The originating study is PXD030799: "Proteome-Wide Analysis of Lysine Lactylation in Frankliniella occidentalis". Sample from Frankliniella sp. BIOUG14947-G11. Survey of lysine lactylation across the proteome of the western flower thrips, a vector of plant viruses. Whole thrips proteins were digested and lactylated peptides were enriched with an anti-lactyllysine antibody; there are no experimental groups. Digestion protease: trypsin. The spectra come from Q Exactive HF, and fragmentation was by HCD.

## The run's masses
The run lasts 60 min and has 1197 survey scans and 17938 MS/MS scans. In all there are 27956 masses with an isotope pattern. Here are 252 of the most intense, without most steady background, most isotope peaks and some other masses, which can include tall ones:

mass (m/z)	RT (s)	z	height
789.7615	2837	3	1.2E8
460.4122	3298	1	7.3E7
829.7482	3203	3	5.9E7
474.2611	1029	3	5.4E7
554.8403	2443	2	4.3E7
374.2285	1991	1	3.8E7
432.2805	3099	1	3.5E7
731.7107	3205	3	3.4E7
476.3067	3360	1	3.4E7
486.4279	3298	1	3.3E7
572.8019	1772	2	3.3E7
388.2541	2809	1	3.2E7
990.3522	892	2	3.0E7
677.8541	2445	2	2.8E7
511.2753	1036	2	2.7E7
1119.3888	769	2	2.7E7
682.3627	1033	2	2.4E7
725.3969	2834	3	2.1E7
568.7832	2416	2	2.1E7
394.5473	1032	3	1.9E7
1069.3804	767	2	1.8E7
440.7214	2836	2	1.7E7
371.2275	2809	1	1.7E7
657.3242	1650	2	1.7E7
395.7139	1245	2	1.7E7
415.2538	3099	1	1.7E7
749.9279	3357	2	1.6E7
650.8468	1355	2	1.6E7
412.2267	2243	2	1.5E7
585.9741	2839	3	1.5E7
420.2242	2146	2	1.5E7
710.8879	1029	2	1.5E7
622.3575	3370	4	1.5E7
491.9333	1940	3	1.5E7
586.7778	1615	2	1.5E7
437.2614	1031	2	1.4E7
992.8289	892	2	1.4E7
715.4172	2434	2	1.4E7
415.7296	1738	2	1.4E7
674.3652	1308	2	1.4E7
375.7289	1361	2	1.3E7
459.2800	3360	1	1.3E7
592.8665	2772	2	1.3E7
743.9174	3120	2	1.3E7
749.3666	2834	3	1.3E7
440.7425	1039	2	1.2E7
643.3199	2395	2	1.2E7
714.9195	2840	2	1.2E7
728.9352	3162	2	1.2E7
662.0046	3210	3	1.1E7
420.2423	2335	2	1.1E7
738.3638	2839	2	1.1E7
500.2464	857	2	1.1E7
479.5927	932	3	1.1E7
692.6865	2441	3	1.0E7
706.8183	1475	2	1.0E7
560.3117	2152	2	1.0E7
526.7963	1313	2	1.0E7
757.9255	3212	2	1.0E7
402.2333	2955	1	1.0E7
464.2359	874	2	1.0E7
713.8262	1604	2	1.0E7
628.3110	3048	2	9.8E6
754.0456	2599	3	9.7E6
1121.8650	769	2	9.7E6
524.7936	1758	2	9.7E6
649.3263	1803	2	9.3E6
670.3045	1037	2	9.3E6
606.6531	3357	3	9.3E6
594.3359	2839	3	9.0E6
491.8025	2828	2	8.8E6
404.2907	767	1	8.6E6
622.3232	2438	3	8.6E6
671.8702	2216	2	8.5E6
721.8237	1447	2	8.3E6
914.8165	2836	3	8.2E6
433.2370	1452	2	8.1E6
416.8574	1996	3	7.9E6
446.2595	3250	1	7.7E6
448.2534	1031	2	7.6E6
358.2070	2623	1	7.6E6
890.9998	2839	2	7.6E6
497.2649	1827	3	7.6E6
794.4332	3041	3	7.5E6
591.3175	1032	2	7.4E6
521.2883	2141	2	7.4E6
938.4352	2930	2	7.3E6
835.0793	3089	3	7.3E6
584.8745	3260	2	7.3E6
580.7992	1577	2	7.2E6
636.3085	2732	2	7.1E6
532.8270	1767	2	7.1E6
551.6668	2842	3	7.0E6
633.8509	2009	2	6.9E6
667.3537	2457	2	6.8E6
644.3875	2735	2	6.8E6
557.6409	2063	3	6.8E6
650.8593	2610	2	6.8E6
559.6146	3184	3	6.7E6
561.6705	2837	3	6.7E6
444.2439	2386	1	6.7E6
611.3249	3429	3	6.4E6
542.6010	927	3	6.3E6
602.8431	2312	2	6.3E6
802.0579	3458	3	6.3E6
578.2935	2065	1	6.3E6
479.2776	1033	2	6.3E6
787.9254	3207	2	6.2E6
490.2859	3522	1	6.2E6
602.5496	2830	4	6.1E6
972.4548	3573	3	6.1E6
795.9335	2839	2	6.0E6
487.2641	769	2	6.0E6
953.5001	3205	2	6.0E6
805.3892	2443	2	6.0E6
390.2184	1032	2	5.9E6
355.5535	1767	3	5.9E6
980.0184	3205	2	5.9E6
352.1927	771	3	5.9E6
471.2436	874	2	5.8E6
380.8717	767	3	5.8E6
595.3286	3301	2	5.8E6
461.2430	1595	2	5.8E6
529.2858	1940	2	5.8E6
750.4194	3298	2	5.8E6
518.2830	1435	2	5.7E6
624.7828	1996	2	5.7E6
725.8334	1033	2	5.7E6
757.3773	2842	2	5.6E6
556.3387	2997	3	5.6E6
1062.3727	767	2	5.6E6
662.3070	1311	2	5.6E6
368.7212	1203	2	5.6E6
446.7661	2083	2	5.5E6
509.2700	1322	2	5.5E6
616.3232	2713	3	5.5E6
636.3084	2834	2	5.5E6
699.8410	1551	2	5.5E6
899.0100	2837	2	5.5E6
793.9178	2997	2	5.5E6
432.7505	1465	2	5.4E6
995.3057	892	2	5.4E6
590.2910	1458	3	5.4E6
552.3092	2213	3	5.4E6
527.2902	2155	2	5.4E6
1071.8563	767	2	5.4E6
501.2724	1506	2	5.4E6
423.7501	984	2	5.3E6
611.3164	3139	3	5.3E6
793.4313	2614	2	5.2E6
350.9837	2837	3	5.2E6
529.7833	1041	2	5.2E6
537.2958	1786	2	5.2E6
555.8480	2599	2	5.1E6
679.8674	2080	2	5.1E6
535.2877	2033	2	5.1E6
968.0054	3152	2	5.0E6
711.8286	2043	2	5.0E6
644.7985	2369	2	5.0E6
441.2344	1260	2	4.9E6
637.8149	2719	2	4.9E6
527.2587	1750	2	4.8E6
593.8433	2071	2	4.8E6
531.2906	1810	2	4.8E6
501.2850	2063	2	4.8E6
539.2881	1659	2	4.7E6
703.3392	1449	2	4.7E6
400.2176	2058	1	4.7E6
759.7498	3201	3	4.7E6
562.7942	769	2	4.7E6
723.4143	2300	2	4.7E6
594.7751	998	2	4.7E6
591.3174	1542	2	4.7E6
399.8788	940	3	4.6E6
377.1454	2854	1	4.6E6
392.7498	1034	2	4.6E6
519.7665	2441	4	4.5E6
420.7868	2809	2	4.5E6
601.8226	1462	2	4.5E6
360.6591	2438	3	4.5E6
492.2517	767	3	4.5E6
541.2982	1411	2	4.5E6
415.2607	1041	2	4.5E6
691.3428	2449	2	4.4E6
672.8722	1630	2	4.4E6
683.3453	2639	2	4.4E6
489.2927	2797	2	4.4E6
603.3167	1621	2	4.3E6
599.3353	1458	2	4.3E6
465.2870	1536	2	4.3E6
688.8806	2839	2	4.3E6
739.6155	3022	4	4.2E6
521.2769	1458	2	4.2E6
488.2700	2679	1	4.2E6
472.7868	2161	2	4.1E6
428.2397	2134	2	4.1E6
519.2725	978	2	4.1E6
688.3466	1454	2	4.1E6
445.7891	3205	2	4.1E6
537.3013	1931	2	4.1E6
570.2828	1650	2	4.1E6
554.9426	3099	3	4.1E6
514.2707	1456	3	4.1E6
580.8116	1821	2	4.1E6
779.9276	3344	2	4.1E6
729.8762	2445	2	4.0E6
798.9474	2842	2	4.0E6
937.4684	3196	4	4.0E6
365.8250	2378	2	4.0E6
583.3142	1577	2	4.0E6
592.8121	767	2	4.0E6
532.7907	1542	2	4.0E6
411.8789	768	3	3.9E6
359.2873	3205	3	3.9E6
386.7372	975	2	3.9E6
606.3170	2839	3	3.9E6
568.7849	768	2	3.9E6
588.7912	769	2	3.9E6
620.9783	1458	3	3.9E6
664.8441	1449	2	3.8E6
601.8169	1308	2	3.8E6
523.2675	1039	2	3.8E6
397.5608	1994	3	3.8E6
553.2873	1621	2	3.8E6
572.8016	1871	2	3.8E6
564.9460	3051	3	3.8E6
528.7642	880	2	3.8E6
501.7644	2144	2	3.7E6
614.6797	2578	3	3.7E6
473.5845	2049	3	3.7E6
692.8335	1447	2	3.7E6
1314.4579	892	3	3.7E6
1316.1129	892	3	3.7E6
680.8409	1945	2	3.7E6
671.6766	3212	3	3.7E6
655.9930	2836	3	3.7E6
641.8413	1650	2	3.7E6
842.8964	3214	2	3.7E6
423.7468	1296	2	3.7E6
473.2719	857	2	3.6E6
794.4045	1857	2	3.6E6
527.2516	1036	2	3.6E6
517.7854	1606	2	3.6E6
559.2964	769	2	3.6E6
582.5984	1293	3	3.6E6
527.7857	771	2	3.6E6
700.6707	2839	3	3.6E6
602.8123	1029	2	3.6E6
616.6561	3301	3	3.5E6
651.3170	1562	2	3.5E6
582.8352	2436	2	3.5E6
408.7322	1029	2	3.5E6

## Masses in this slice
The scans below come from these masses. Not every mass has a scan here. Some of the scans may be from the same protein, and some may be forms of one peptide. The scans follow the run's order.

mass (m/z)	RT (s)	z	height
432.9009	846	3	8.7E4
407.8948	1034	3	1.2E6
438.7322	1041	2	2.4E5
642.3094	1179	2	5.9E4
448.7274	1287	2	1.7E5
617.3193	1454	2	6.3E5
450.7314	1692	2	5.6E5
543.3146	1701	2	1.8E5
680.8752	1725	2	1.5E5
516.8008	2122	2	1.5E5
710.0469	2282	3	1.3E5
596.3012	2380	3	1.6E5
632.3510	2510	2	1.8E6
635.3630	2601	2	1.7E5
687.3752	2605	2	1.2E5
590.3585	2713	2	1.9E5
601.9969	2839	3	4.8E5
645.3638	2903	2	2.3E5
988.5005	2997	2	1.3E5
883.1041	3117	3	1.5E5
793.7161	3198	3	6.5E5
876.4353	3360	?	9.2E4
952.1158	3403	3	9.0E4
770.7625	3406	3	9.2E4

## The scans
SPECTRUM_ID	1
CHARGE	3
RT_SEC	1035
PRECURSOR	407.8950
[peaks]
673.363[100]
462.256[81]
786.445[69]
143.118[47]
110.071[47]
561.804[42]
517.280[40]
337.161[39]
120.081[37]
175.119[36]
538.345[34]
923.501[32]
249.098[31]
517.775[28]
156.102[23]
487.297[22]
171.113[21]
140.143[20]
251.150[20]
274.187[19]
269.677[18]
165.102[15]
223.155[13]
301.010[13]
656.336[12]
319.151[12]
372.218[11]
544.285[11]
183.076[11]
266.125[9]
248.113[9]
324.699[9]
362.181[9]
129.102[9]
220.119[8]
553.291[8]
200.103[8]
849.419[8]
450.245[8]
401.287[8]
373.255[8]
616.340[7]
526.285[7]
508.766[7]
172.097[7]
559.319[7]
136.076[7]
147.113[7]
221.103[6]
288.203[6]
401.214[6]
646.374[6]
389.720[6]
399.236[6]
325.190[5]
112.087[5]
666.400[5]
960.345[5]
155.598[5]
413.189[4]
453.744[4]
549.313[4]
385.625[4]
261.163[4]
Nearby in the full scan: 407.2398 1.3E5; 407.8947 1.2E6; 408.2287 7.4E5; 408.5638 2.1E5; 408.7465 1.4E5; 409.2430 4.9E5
Best match: VAQHLGENVVR
Match probability: 0.99
From: ATP synthase subunit beta (LOC113218387, A0A6J1TNW4, Frankliniella occidentalis)
Ion assignments:
  175.119 y1
  274.187 y2
  373.255 y3
  487.297 y4
  616.340 y5
  673.363 y6
  786.445 y7
  923.501 y8
  462.256 y8^2
  526.285 y9^2
  561.804 y10^2
  171.113 b2
  549.313 b5
  849.419 b8
  656.336 y6-NH3
  453.744 y8-NH3^2
  517.280 y9-H2O^2
  517.775 y9-NH3^2
  553.291 y10-NH3^2
  143.118 a2
  200.103 int. AQ
  223.155 int. HL-CO
  251.150 int. HL
  266.125 int. QH
  337.161 int. AQH
  450.245 int. AQHL
  110.071 imm H
  112.087 imm R-NH3

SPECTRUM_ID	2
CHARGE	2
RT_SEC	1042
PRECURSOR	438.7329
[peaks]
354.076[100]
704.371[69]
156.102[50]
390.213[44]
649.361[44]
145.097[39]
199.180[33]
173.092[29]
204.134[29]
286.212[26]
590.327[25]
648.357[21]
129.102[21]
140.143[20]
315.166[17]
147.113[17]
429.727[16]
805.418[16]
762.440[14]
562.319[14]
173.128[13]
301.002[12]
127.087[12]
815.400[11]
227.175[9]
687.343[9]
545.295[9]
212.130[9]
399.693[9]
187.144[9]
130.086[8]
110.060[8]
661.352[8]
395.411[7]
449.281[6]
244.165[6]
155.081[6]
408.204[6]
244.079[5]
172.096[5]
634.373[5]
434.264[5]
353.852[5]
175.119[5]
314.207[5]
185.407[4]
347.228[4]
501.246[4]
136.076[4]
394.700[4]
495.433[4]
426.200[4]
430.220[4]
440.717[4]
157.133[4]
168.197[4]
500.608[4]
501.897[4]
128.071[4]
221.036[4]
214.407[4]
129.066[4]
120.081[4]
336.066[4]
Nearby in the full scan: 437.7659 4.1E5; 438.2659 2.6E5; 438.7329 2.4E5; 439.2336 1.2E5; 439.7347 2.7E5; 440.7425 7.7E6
Best match: ATNK[Lactyl]WGK
Match probability: 0.90
From: Titin (LOC113211101, A0A9C6U6V3, Frankliniella occidentalis)
Ion assignments:
  147.113 y1
  204.134 y2
  390.213 y3
  590.327 y4
  704.371 y5
  805.418 y6
  173.092 b2
  129.102 y1-H2O
  130.086 y1-NH3
  687.343 y5-NH3
  394.700 y6-NH3^2
  155.081 b2-H2O
  145.097 a2
  429.727 prec-H2O^2
  430.220 prec-NH3^2
  501.246 int. NK[Lactyl]W

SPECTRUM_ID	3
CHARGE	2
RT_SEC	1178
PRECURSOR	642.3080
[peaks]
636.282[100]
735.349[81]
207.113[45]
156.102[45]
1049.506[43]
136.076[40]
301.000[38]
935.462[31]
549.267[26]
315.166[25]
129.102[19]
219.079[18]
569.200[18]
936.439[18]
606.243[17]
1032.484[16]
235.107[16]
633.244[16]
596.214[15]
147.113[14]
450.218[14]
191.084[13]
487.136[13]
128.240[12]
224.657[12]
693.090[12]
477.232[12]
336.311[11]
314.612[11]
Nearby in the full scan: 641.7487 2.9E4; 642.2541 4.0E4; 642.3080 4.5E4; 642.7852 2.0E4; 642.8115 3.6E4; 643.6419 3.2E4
Best match: AYNK[Lactyl]VGEDSTK
Match probability: 0.90
From: Titin (LOC113211101, A0A9C6U6V3, Frankliniella occidentalis)
Ion assignments:
  147.113 y1
  450.218 y4
  636.282 y6
  735.349 y7
  935.462 y8
  1049.506 y9
  235.107 b2
  549.267 b4
  129.102 y1-H2O
  1032.484 y9-NH3
  207.113 a2
  315.166 int. NK[Lactyl]
  136.076 imm Y

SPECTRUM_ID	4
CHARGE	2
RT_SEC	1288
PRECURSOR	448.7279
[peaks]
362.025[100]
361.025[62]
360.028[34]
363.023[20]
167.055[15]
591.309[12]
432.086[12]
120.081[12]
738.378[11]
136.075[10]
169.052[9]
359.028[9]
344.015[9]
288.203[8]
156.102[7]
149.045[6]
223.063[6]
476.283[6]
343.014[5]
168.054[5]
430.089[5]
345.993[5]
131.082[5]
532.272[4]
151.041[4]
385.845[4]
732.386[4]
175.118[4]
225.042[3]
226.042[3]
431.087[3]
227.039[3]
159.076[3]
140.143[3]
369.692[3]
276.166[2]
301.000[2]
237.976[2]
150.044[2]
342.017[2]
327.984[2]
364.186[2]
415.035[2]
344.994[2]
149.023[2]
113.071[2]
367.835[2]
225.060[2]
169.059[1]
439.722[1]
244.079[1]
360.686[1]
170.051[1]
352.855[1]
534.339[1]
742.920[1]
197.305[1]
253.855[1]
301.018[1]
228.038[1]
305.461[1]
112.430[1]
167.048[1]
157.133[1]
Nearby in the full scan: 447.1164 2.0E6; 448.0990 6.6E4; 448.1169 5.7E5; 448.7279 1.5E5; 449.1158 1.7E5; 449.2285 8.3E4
Best match: GTFDK[Lactyl]TR
Match probability: 0.40
Other contenders: another sequence or form (0.60)
From: Titin (LOC113211101, A0A9C6U6V3, Frankliniella occidentalis), if the peptide is right
Ion assignments:
  175.118 y1
  276.166 y2
  476.283 y3
  591.309 y4
  738.378 y5
  369.692 y5^2
  159.076 b2
  360.686 y5-H2O^2
  131.082 a2
  439.722 prec-H2O^2
  120.081 imm F

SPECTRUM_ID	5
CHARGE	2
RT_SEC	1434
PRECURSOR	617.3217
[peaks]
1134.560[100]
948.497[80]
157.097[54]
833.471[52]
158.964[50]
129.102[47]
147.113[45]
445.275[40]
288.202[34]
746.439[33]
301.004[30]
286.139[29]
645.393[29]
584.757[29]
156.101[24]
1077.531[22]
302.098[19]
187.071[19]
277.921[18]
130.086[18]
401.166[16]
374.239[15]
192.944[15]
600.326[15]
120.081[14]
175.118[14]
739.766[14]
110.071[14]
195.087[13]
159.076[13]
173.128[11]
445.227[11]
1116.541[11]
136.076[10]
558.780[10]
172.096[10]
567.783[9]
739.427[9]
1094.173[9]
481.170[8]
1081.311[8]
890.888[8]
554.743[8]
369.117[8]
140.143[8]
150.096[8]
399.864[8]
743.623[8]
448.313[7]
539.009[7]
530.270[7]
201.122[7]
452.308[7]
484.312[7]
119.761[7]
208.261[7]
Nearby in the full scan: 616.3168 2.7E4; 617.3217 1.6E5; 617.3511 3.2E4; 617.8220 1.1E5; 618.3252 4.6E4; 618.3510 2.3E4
Best match: VGEDSTK[Lactyl]ANLK
Match probability: 0.90
From: Titin (LOC113211101, A0A9C6U6V3, Frankliniella occidentalis)
Ion assignments:
  147.113 y1
  374.239 y3
  445.275 y4
  645.393 y5
  746.439 y6
  833.471 y7
  948.497 y8
  1077.531 y9
  1134.560 y10
  567.783 y10^2
  157.097 b2
  286.139 b3
  401.166 b4
  130.086 y1-NH3
  530.270 y9-H2O^2
  1116.541 y10-H2O
  558.780 y10-H2O^2
  129.102 a2
  159.076 int. GE-CO
  187.071 int. GE
  302.098 int. GED

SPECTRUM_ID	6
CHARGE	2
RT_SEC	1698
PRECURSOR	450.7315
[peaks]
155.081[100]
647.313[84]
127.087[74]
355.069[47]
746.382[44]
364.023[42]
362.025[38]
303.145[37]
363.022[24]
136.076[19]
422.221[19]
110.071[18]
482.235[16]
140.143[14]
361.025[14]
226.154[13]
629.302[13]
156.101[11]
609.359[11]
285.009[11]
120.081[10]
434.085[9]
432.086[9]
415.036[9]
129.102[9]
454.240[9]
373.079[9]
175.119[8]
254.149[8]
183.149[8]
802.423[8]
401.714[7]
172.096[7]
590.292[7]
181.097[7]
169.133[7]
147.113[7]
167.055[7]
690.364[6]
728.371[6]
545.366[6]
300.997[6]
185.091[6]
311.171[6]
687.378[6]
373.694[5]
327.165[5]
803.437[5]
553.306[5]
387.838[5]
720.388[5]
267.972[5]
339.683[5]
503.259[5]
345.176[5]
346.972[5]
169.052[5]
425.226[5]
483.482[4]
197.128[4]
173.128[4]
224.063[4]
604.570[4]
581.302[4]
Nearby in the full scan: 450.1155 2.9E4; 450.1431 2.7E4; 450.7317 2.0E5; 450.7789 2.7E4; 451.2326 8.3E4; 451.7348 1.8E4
Best match: GPVGSK[Lactyl]HF
Match probability: 0.90
From: ATP synthase subunit beta (LOC113218387, A0A6J1TNW4, Frankliniella occidentalis)
Ion assignments:
  303.145 y2
  503.259 y3
  590.292 y4
  647.313 y5
  746.382 y6
  373.694 y6^2
  422.221 y7^2
  155.081 b2
  254.149 b3
  311.171 b4
  629.302 y5-H2O
  728.371 y6-H2O
  127.087 a2
  226.154 a3
  169.133 int. PV-CO
  197.128 int. PV
  327.165 int. GSK[Lactyl]-H2O
  345.176 int. GSK[Lactyl]
  482.235 int. GSK[Lactyl]H
  110.071 imm H
  120.081 imm F

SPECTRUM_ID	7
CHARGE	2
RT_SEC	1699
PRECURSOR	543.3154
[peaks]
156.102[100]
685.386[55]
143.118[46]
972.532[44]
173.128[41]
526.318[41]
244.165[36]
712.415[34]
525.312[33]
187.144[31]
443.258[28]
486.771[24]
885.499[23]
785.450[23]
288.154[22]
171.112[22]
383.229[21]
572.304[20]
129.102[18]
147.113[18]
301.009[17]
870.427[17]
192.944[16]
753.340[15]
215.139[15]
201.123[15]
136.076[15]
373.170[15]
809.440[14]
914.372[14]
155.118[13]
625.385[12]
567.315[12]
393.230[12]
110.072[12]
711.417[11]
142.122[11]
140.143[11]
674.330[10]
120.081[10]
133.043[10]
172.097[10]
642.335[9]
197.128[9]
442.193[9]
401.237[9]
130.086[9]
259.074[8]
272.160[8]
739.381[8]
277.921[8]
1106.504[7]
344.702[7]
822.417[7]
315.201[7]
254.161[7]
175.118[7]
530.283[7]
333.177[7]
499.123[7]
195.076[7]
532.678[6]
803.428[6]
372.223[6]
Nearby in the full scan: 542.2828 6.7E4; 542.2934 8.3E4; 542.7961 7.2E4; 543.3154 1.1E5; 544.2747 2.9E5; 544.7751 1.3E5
Best match: ISK[Lactyl]LEAGAPK
Match probability: 0.90
From: Titin (LOC113211101, A0A9C6U6V3, Frankliniella occidentalis)
Ion assignments:
  147.113 y1
  244.165 y2
  315.201 y3
  372.223 y4
  443.258 y5
  572.304 y6
  685.386 y7
  885.499 y8
  972.532 y9
  486.771 y9^2
  201.123 b2
  401.237 b3
  129.102 y1-H2O
  130.086 y1-NH3
  383.229 b3-H2O
  173.128 a2
  530.283 int. SK[Lactyl]LE

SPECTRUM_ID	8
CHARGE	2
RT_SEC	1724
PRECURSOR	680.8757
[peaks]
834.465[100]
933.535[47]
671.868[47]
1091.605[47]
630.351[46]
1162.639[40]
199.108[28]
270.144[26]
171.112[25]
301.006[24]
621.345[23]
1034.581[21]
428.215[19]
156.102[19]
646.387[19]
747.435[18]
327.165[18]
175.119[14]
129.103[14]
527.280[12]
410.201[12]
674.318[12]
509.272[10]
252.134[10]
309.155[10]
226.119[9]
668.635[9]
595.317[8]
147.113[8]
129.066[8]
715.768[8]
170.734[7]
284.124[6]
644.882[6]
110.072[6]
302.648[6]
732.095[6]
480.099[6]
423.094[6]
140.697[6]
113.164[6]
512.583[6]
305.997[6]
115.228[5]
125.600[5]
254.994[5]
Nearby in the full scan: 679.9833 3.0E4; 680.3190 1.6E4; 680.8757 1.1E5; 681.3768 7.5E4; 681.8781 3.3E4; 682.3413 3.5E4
Best match: TPAGTVSTSAK[Lactyl]LR
Match probability: 0.90
From: Titin (LOC113211101, A0A9C6U6V3, Frankliniella occidentalis)
Ion assignments:
  175.119 y1
  646.387 y5
  747.435 y6
  834.465 y7
  933.535 y8
  1034.581 y9
  1091.605 y10
  1162.639 y11
  630.351 y12^2
  199.108 b2
  270.144 b3
  327.165 b4
  428.215 b5
  527.280 b6
  621.345 y12-H2O^2
  252.134 b3-H2O
  309.155 b4-H2O
  410.201 b5-H2O
  509.272 b6-H2O
  171.112 a2
  671.868 prec-H2O^2
  129.066 int. AG
  226.119 int. PAG

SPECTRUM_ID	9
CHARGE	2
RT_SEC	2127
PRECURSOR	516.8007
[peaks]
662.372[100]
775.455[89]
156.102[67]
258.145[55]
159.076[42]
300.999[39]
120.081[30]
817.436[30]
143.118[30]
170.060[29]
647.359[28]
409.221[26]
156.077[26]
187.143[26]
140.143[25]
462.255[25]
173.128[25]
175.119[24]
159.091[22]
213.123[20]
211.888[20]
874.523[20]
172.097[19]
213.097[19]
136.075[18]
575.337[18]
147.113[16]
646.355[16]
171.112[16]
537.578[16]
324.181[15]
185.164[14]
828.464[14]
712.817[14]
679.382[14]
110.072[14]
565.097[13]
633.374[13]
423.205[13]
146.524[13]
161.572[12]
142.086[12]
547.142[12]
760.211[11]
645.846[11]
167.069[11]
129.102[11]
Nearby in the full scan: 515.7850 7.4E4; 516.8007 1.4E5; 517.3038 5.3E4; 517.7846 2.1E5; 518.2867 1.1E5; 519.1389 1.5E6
Best match: TGVISLK[Lactyl]DK
Match probability: 0.90
From: ATP synthase subunit beta (LOC113218387, A0A6J1TNW4, Frankliniella occidentalis)
Ion assignments:
  147.113 y1
  462.255 y3
  575.337 y4
  662.372 y5
  775.455 y6
  874.523 y7
  159.076 b2
  258.145 b3
  129.102 y1-H2O

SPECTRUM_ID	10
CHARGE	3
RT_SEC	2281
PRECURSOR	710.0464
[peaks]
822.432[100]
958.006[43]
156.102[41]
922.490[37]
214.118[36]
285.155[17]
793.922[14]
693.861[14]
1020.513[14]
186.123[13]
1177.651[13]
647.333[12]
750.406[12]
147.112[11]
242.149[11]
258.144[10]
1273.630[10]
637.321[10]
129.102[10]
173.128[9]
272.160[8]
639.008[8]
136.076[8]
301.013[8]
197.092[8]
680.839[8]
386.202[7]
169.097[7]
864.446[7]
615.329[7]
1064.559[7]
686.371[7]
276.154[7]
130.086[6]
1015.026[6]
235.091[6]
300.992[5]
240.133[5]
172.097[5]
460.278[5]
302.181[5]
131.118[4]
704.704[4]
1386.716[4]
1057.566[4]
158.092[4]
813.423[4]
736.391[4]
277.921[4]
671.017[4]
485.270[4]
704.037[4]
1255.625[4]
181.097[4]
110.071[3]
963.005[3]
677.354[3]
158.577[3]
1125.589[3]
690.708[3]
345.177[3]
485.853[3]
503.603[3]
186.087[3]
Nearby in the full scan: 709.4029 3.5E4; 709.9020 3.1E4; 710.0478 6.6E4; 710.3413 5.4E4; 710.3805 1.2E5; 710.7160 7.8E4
Best match: VNAK[Lactyl]GSIISESQRPEALEK
Match probability: 0.90
From: Titin (LOC113211101, A0A9C6U6V3, Frankliniella occidentalis)
Ion assignments:
  147.112 y1
  276.154 y2
  460.278 y4
  686.371 y6
  1057.566 y9
  1273.630 y11
  637.321 y11^2
  1386.716 y12
  693.861 y12^2
  750.406 y13^2
  793.922 y14^2
  822.432 y15^2
  922.490 y16^2
  615.329 y16^3
  958.006 y17^2
  639.008 y17^3
  1015.026 y18^2
  214.118 b2
  285.155 b3
  485.270 b4
  129.102 y1-H2O
  130.086 y1-NH3
  258.144 y2-H2O
  1255.625 y11-H2O
  813.423 y15-H2O^2
  197.092 b2-NH3
  186.123 a2
  704.037 prec-H2O^3
  1064.559 prec^2
  158.092 int. NA-CO
  186.087 int. NA
  272.160 int. AK[Lactyl]
  345.177 int. K[Lactyl]GS
  386.202 int. NAK[Lactyl]

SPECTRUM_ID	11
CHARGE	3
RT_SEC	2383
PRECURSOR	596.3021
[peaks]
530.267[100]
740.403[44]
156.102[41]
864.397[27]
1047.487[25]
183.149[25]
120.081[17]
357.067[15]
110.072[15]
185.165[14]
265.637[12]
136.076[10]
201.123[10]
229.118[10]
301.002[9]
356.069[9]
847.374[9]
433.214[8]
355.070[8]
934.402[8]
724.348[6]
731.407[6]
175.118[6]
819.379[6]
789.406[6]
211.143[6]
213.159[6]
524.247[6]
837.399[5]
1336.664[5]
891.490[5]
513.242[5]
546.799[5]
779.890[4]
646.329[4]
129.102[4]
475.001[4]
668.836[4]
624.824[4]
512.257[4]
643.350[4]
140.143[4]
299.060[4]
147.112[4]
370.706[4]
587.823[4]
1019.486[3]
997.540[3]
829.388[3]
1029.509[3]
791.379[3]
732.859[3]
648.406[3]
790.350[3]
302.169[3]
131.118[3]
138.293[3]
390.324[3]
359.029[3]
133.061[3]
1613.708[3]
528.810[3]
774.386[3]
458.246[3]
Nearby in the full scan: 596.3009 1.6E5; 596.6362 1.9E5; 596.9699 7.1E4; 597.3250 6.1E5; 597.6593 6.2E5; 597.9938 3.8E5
Best match: IDFYHNGK[Lactyl]PLPSGNR
Match probability: 0.90
From: Titin (LOC113211101, A0A9C6U6V3, Frankliniella occidentalis)
Ion assignments:
  175.118 y1
  433.214 y4
  530.267 y5
  265.637 y5^2
  643.350 y6
  740.403 y7
  370.706 y7^2
  997.540 y9
  624.824 y11^2
  779.890 y13^2
  837.399 y14^2
  229.118 b2
  790.350 b6
  847.374 b7
  1047.487 b8
  524.247 b8^2
  512.257 y5-H2O
  513.242 y5-NH3
  1336.664 b11-H2O
  668.836 b11-H2O^2
  201.123 a2
  819.379 a7
  1019.486 a8
  183.149 int. PL-CO
  211.143 int. PL
  110.072 imm H
  120.081 imm F
  136.076 imm Y

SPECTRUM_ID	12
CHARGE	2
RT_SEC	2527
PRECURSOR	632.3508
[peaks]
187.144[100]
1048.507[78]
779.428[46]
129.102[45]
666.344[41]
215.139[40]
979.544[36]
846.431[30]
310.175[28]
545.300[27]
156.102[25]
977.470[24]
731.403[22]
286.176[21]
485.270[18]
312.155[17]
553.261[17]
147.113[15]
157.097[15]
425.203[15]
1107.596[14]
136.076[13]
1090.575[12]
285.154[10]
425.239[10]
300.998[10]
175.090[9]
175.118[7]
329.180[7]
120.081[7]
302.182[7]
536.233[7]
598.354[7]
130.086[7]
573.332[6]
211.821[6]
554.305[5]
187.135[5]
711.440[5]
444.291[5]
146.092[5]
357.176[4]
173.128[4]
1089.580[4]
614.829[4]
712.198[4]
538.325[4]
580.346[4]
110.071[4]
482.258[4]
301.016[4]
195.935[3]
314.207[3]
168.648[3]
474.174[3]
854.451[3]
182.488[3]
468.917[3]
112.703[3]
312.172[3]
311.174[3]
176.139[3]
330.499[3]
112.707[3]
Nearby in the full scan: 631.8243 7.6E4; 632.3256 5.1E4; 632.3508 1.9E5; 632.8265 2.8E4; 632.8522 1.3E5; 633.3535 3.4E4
Best match: GVQK[Lactyl]ILQDYK
Match probability: 0.90
From: ATP synthase subunit beta (LOC113218387, A0A6J1TNW4, Frankliniella occidentalis)
Ion assignments:
  147.113 y1
  310.175 y2
  425.203 y3
  553.261 y4
  666.344 y5
  779.428 y6
  979.544 y7
  1107.596 y8
  554.305 y8^2
  157.097 b2
  285.154 b3
  485.270 b4
  598.354 b5
  711.440 b6
  130.086 y1-NH3
  536.233 y4-NH3
  1090.575 y8-NH3
  545.300 y8-H2O^2
  580.346 b5-H2O
  129.102 a2
  314.207 int. K[Lactyl]I
  329.180 int. QK[Lactyl]
  357.176 int. LQD
  136.076 imm Y

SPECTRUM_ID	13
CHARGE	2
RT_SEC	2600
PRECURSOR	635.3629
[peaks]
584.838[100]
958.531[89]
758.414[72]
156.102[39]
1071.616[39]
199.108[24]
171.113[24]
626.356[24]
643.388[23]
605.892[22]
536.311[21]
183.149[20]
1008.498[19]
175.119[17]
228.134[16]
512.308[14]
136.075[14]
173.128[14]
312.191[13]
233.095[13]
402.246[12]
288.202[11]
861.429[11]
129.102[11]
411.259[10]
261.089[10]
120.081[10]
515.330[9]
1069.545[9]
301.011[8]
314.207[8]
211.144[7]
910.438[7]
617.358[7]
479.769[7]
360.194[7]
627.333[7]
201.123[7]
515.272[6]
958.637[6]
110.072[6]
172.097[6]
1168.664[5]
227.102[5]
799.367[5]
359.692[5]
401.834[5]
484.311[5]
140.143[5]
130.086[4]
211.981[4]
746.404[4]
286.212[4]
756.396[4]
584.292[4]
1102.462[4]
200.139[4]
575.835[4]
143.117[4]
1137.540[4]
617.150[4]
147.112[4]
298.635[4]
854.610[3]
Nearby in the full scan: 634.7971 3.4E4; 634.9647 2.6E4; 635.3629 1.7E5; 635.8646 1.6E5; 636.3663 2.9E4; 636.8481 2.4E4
Best match: TPIK[Lactyl]DQLNIR
Match probability: 0.90
From: Titin (LOC113211101, A0A9C6U6V3, Frankliniella occidentalis)
Ion assignments:
  175.119 y1
  288.202 y2
  402.246 y3
  515.330 y4
  643.388 y5
  758.414 y6
  958.531 y7
  479.769 y7^2
  1071.616 y8
  536.311 y8^2
  1168.664 y9
  584.838 y9^2
  199.108 b2
  312.191 b3
  512.308 b4
  627.333 b5
  575.835 y9-H2O^2
  171.113 a2
  484.311 a4
  626.356 prec-H2O^2
  183.149 int. PI-CO
  200.139 int. LN-CO
  211.144 int. PI
  228.134 int. LN
  286.212 int. IK[Lactyl]-CO
  314.207 int. IK[Lactyl]
  411.259 int. PIK[Lactyl]

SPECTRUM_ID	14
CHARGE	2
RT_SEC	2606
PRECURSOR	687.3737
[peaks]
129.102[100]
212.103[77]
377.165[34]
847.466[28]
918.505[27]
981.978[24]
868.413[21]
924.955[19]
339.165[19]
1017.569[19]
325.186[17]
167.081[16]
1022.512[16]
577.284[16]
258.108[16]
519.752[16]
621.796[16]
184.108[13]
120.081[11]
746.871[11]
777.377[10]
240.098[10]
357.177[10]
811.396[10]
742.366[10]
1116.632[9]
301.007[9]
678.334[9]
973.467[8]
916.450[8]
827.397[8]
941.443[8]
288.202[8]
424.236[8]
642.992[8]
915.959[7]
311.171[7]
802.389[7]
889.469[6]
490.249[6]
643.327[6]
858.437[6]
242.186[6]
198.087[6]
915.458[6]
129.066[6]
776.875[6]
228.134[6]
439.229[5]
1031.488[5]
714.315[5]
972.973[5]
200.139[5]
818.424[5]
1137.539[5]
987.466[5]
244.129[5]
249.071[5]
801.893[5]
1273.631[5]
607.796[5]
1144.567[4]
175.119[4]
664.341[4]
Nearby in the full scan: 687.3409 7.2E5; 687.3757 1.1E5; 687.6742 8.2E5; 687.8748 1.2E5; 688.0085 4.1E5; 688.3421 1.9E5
Best match: EQVVAPK[Lactyl]FVER
Match probability: 0.85
Other contenders: another sequence or form (0.15)
From: Titin (LOC113211101, A0A9C6U6V3, Frankliniella occidentalis)
Ion assignments:
  175.119 y1
  847.466 y6
  424.236 y6^2
  918.505 y7
  1017.569 y8
  1116.632 y9
  258.108 b2
  357.177 b3
  240.098 b2-H2O
  339.165 b3-H2O
  120.081 imm F

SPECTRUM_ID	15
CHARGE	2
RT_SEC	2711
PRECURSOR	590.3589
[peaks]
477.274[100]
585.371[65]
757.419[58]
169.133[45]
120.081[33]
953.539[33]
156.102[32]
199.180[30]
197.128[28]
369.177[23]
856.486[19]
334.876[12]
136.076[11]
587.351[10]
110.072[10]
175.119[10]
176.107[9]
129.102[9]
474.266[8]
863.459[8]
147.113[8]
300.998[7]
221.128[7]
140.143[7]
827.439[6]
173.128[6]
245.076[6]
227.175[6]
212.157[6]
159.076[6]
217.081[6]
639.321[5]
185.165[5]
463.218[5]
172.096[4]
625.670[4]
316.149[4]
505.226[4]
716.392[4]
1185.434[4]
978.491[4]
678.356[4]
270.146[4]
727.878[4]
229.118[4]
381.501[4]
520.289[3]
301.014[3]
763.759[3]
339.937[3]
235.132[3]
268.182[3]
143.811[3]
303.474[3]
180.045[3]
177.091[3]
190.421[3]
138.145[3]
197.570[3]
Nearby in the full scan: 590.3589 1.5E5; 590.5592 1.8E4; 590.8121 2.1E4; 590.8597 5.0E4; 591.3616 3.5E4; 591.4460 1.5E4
Best match: LIPVGDPK[Lactyl]LR
Match probability: 0.90
From: Titin (LOC113211101, A0A9C6U6V3, Frankliniella occidentalis)
Ion assignments:
  175.119 y1
  585.371 y4
  757.419 y6
  856.486 y7
  953.539 y8
  477.274 y8^2
  227.175 b2
  199.180 a2
  169.133 int. PV-CO
  197.128 int. PV
  369.177 int. PVGD

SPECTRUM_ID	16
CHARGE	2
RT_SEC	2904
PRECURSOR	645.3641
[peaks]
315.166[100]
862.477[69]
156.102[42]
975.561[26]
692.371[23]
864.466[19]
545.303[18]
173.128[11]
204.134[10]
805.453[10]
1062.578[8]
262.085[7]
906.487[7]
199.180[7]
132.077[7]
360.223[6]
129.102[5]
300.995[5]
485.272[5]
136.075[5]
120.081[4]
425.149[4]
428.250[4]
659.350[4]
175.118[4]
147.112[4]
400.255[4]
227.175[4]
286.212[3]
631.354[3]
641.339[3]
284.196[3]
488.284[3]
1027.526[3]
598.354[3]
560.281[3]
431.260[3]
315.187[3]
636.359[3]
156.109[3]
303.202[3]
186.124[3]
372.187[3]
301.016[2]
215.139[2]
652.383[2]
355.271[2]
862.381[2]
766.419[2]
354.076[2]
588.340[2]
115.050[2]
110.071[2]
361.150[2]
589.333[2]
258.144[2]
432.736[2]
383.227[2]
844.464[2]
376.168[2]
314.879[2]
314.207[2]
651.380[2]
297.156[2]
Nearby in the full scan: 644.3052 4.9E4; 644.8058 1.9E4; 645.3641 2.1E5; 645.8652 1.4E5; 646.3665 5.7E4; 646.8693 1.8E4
Best match: GGK[Lactyl]IGLFGGAGVGK
Match probability: 0.90
From: ATP synthase subunit beta (LOC113218387, A0A6J1TNW4, Frankliniella occidentalis)
Ion assignments:
  147.112 y1
  204.134 y2
  303.202 y3
  360.223 y4
  431.260 y5
  488.284 y6
  545.303 y7
  692.371 y8
  805.453 y9
  862.477 y10
  975.561 y11
  588.340 y12^2
  115.050 b2
  315.166 b3
  428.250 b4
  485.272 b5
  598.354 b6
  129.102 y1-H2O
  186.124 y2-H2O
  297.156 b3-H2O
  400.255 a4
  636.359 prec-H2O^2
  258.144 int. GK[Lactyl]
  284.196 int. IGL
  286.212 int. K[Lactyl]I-CO
  314.207 int. K[Lactyl]I
  120.081 imm F

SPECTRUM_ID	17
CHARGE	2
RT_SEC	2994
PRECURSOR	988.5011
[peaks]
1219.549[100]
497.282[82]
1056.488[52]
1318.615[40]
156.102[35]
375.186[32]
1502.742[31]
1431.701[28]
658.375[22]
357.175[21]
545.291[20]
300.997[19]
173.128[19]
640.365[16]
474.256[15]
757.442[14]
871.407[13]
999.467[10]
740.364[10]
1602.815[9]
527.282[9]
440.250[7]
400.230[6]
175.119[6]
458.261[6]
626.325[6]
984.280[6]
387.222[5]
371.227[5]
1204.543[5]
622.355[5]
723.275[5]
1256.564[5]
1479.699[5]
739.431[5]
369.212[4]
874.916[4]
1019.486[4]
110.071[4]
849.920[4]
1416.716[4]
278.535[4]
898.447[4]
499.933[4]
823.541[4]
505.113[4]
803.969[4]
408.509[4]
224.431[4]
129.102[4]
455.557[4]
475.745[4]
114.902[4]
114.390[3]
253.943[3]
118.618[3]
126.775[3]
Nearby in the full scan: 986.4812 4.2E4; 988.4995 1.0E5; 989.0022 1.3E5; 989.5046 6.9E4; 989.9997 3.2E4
Best match: SSK[Lactyl]VALVYGQMNEPPGAR
Match probability: 0.90
From: ATP synthase subunit beta (LOC113218387, A0A6J1TNW4, Frankliniella occidentalis)
Ion assignments:
  175.119 y1
  400.230 y4
  497.282 y5
  626.325 y6
  740.364 y7
  871.407 y8
  999.467 y9
  1056.488 y10
  1219.549 y11
  1318.615 y12
  1431.701 y13
  1502.742 y14
  375.186 b3
  474.256 b4
  545.291 b5
  658.375 b6
  757.442 b7
  1479.699 b13
  357.175 b3-H2O
  527.282 b5-H2O
  640.365 b6-H2O
  739.431 b7-H2O
  369.212 int. SK[Lactyl]V-H2O
  371.227 int. K[Lactyl]VA
  387.222 int. SK[Lactyl]V
  458.261 int. SK[Lactyl]VA

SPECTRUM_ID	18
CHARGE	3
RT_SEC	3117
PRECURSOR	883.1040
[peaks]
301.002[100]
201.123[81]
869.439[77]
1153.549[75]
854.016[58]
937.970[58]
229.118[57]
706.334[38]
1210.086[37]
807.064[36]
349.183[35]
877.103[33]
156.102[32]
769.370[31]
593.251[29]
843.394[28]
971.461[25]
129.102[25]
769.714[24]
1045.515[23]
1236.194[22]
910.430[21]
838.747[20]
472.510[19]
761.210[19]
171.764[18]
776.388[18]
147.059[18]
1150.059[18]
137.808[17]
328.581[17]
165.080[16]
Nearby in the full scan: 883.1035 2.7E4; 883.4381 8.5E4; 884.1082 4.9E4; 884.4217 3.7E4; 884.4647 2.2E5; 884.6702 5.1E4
Best match: DILSESQHPGGLEK[Lactyl]IQHLEDSSR
Match probability: 0.35
Other contenders: another sequence or form (0.65)
From: Titin (LOC113211101, A0A9C6U6V3, Frankliniella occidentalis), if the peptide is right
Ion assignments:
  349.183 y3
  593.251 y5
  706.334 y6
  843.394 y7
  971.461 y8
  869.439 y15^2
  937.970 y16^2
  1045.515 y18^2
  1153.549 y20^2
  769.370 y20^3
  1210.086 y21^2
  807.064 y21^3
  229.118 b2
  910.430 b8
  1150.059 b20^2
  201.123 a2
  877.103 prec-H2O^3

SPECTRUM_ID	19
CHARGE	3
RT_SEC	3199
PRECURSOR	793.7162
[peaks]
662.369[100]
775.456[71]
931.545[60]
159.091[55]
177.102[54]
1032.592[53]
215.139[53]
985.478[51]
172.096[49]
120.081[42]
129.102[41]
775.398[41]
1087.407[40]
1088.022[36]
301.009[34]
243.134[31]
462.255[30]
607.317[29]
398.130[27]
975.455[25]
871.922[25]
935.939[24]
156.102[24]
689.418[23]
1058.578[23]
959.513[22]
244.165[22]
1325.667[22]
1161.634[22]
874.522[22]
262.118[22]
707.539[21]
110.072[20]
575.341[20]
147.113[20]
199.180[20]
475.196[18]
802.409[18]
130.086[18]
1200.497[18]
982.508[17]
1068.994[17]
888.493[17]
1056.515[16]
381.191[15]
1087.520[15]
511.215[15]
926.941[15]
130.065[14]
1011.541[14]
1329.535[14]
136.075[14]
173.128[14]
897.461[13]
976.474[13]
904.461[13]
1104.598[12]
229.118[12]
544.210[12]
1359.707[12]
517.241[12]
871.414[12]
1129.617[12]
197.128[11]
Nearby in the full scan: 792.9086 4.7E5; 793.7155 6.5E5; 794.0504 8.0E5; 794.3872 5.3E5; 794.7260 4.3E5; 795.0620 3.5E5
Compared with scan 9, this peptide measures about 1346.54 Da heavier. Shared peaks include scan 9's y1, y3, y4, y5, y6 and y7.
Best match: EGNDLYHEM[Oxidation]IETGVISLK[Lactyl]DK
Match probability: 0.90
From: ATP synthase subunit beta (LOC113218387, A0A6J1TNW4, Frankliniella occidentalis)
Ion assignments:
  147.113 y1
  462.255 y3
  575.341 y4
  662.369 y5
  775.456 y6
  874.522 y7
  931.545 y8
  1032.592 y9
  1161.634 y10
  982.508 y16^2
  129.102 y1-H2O
  130.086 y1-NH3
  398.130 b4-H2O
  511.215 b5-H2O
  1087.407 b9-H2O
  544.210 b9-H2O^2
  1200.497 b10-H2O
  1329.535 b11-H2O
  110.072 imm H
  136.075 imm Y

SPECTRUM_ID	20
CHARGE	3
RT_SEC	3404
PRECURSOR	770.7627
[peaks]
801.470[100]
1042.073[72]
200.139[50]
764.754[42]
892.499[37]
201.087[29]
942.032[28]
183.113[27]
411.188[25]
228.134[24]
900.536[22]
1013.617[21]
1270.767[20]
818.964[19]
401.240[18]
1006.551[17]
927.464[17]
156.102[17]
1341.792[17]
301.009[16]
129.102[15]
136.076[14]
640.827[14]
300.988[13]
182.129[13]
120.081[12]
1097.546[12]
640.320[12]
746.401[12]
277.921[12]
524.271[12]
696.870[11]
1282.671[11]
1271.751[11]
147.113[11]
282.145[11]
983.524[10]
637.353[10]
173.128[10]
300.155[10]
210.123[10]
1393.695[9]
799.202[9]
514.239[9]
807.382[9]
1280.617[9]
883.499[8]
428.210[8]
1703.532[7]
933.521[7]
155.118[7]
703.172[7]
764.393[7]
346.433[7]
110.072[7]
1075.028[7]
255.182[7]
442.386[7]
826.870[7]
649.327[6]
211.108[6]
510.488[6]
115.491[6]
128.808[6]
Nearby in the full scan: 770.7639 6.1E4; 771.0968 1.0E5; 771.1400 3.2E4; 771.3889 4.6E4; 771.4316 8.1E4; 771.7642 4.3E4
Best match: QVAEVFTGHAGK[Lactyl]LVPLTETIK
Match probability: 0.90
From: ATP synthase subunit beta (LOC113218387, A0A6J1TNW4, Frankliniella occidentalis)
Ion assignments:
  147.113 y1
  801.470 y7
  401.240 y7^2
  900.536 y8
  1013.617 y9
  1270.767 y11
  1341.792 y12
  818.964 y15^2
  892.499 y16^2
  942.032 y17^2
  1006.551 y18^2
  1042.073 y19^2
  228.134 b2
  428.210 b4
  1097.546 b11
  649.327 b12^2
  129.102 y1-H2O
  883.499 y8-NH3
  933.521 y17-NH3^2
  210.123 b2-H2O
  211.108 b2-NH3
  282.145 b3-NH3
  411.188 b4-NH3
  1280.617 b12-NH3
  640.320 b12-H2O^2
  1393.695 b13-NH3
  696.870 b13-H2O^2
  746.401 b14-H2O^2
  200.139 a2
  764.754 prec-H2O^3
  201.087 int. AE
  300.155 int. VAE
  110.072 imm H
  120.081 imm F
  640.827 b12-H2O^2 iso1

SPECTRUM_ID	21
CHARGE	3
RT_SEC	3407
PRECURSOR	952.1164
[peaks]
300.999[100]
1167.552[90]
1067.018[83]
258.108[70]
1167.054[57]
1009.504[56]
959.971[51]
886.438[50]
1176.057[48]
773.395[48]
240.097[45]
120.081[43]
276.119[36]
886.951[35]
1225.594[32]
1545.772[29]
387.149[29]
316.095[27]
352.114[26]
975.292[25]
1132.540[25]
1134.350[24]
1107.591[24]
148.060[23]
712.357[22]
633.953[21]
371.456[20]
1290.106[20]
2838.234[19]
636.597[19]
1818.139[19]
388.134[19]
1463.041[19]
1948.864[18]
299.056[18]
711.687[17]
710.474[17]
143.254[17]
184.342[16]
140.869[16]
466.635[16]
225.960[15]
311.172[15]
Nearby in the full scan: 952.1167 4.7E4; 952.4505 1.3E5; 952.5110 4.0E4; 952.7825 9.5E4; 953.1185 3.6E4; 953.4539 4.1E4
Best match: GPVGSK[Lactyl]HFAAIHAEAPEFVDMSVEQE
Match probability: 0.40
Other contenders: another sequence or form (0.60)
From: ATP synthase subunit beta (LOC113218387, A0A6J1TNW4, Frankliniella occidentalis), if the peptide is right
Ion assignments:
  148.060 y1
  276.119 y2
  311.172 b4
  1545.772 b15
  773.395 b15^2
  886.438 b17^2
  959.971 b18^2
  1009.504 b19^2
  1067.018 b20^2
  1132.540 b21^2
  1176.057 b22^2
  1225.594 b23^2
  1290.106 b24^2
  258.108 y2-H2O
  387.149 y3-H2O
  388.134 y3-NH3
  1167.054 b22-H2O^2
  1167.552 b22-NH3^2
  120.081 imm F

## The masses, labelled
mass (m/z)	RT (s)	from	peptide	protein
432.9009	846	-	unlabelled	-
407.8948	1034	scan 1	VAQHLGENVVR	ATP synthase subunit beta (A0A6J1TNW4)
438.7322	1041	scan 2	ATNK[Lactyl]WGK	Titin (A0A9C6U6V3)
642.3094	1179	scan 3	AYNK[Lactyl]VGEDSTK	Titin (A0A9C6U6V3)
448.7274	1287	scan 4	GTFDK[Lactyl]TR (only a guess)	Titin (A0A9C6U6V3), if the peptide is right
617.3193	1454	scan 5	VGEDSTK[Lactyl]ANLK	Titin (A0A9C6U6V3)
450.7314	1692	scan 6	GPVGSK[Lactyl]HF	ATP synthase subunit beta (A0A6J1TNW4)
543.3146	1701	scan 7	ISK[Lactyl]LEAGAPK	Titin (A0A9C6U6V3)
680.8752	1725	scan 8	TPAGTVSTSAK[Lactyl]LR	Titin (A0A9C6U6V3)
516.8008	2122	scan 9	TGVISLK[Lactyl]DK	ATP synthase subunit beta (A0A6J1TNW4)
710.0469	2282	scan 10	VNAK[Lactyl]GSIISESQRPEALEK	Titin (A0A9C6U6V3)
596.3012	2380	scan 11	IDFYHNGK[Lactyl]PLPSGNR	Titin (A0A9C6U6V3)
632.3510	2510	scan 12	GVQK[Lactyl]ILQDYK	ATP synthase subunit beta (A0A6J1TNW4)
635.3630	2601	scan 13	TPIK[Lactyl]DQLNIR	Titin (A0A9C6U6V3)
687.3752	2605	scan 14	EQVVAPK[Lactyl]FVER	Titin (A0A9C6U6V3)
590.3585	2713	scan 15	LIPVGDPK[Lactyl]LR	Titin (A0A9C6U6V3)
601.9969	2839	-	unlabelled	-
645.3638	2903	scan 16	GGK[Lactyl]IGLFGGAGVGK	ATP synthase subunit beta (A0A6J1TNW4)
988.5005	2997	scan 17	SSK[Lactyl]VALVYGQMNEPPGAR	ATP synthase subunit beta (A0A6J1TNW4)
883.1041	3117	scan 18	DILSESQHPGGLEK[Lactyl]IQHLEDSSR (only a guess)	Titin (A0A9C6U6V3), if the peptide is right
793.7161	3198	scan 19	EGNDLYHEM[Oxidation]IETGVISLK[Lactyl]DK	ATP synthase subunit beta (A0A6J1TNW4)
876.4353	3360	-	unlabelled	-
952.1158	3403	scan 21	GPVGSK[Lactyl]HFAAIHAEAPEFVDMSVEQE (only a guess)	ATP synthase subunit beta (A0A6J1TNW4), if the peptide is right
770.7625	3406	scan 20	QVAEVFTGHAGK[Lactyl]LVPLTETIK	ATP synthase subunit beta (A0A6J1TNW4)

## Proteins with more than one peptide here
- Scans 1, 6, 9, 12, 16, 17, 19 and 20: 8 peptides of ATP synthase subunit beta (LOC113218387, A0A6J1TNW4, Frankliniella occidentalis). These scans cover residues 96-106, 153-160, 196-209, 239-276, 420-429 and 466-486 of its 525 residues. Scan 21 may belong here too.
- Scans 2, 3, 5, 7, 8, 10, 11, 13, 14 and 15: 10 peptides of Titin (LOC113211101, A0A9C6U6V3, Frankliniella occidentalis). These scans cover residues 499-509, 928-937, 1748-1757, 2291-2305, 2349-2377, 3151-3157, 3385-3399 and 4813-4825 of its 13216 residues. Scans 4 and 18 may belong here too.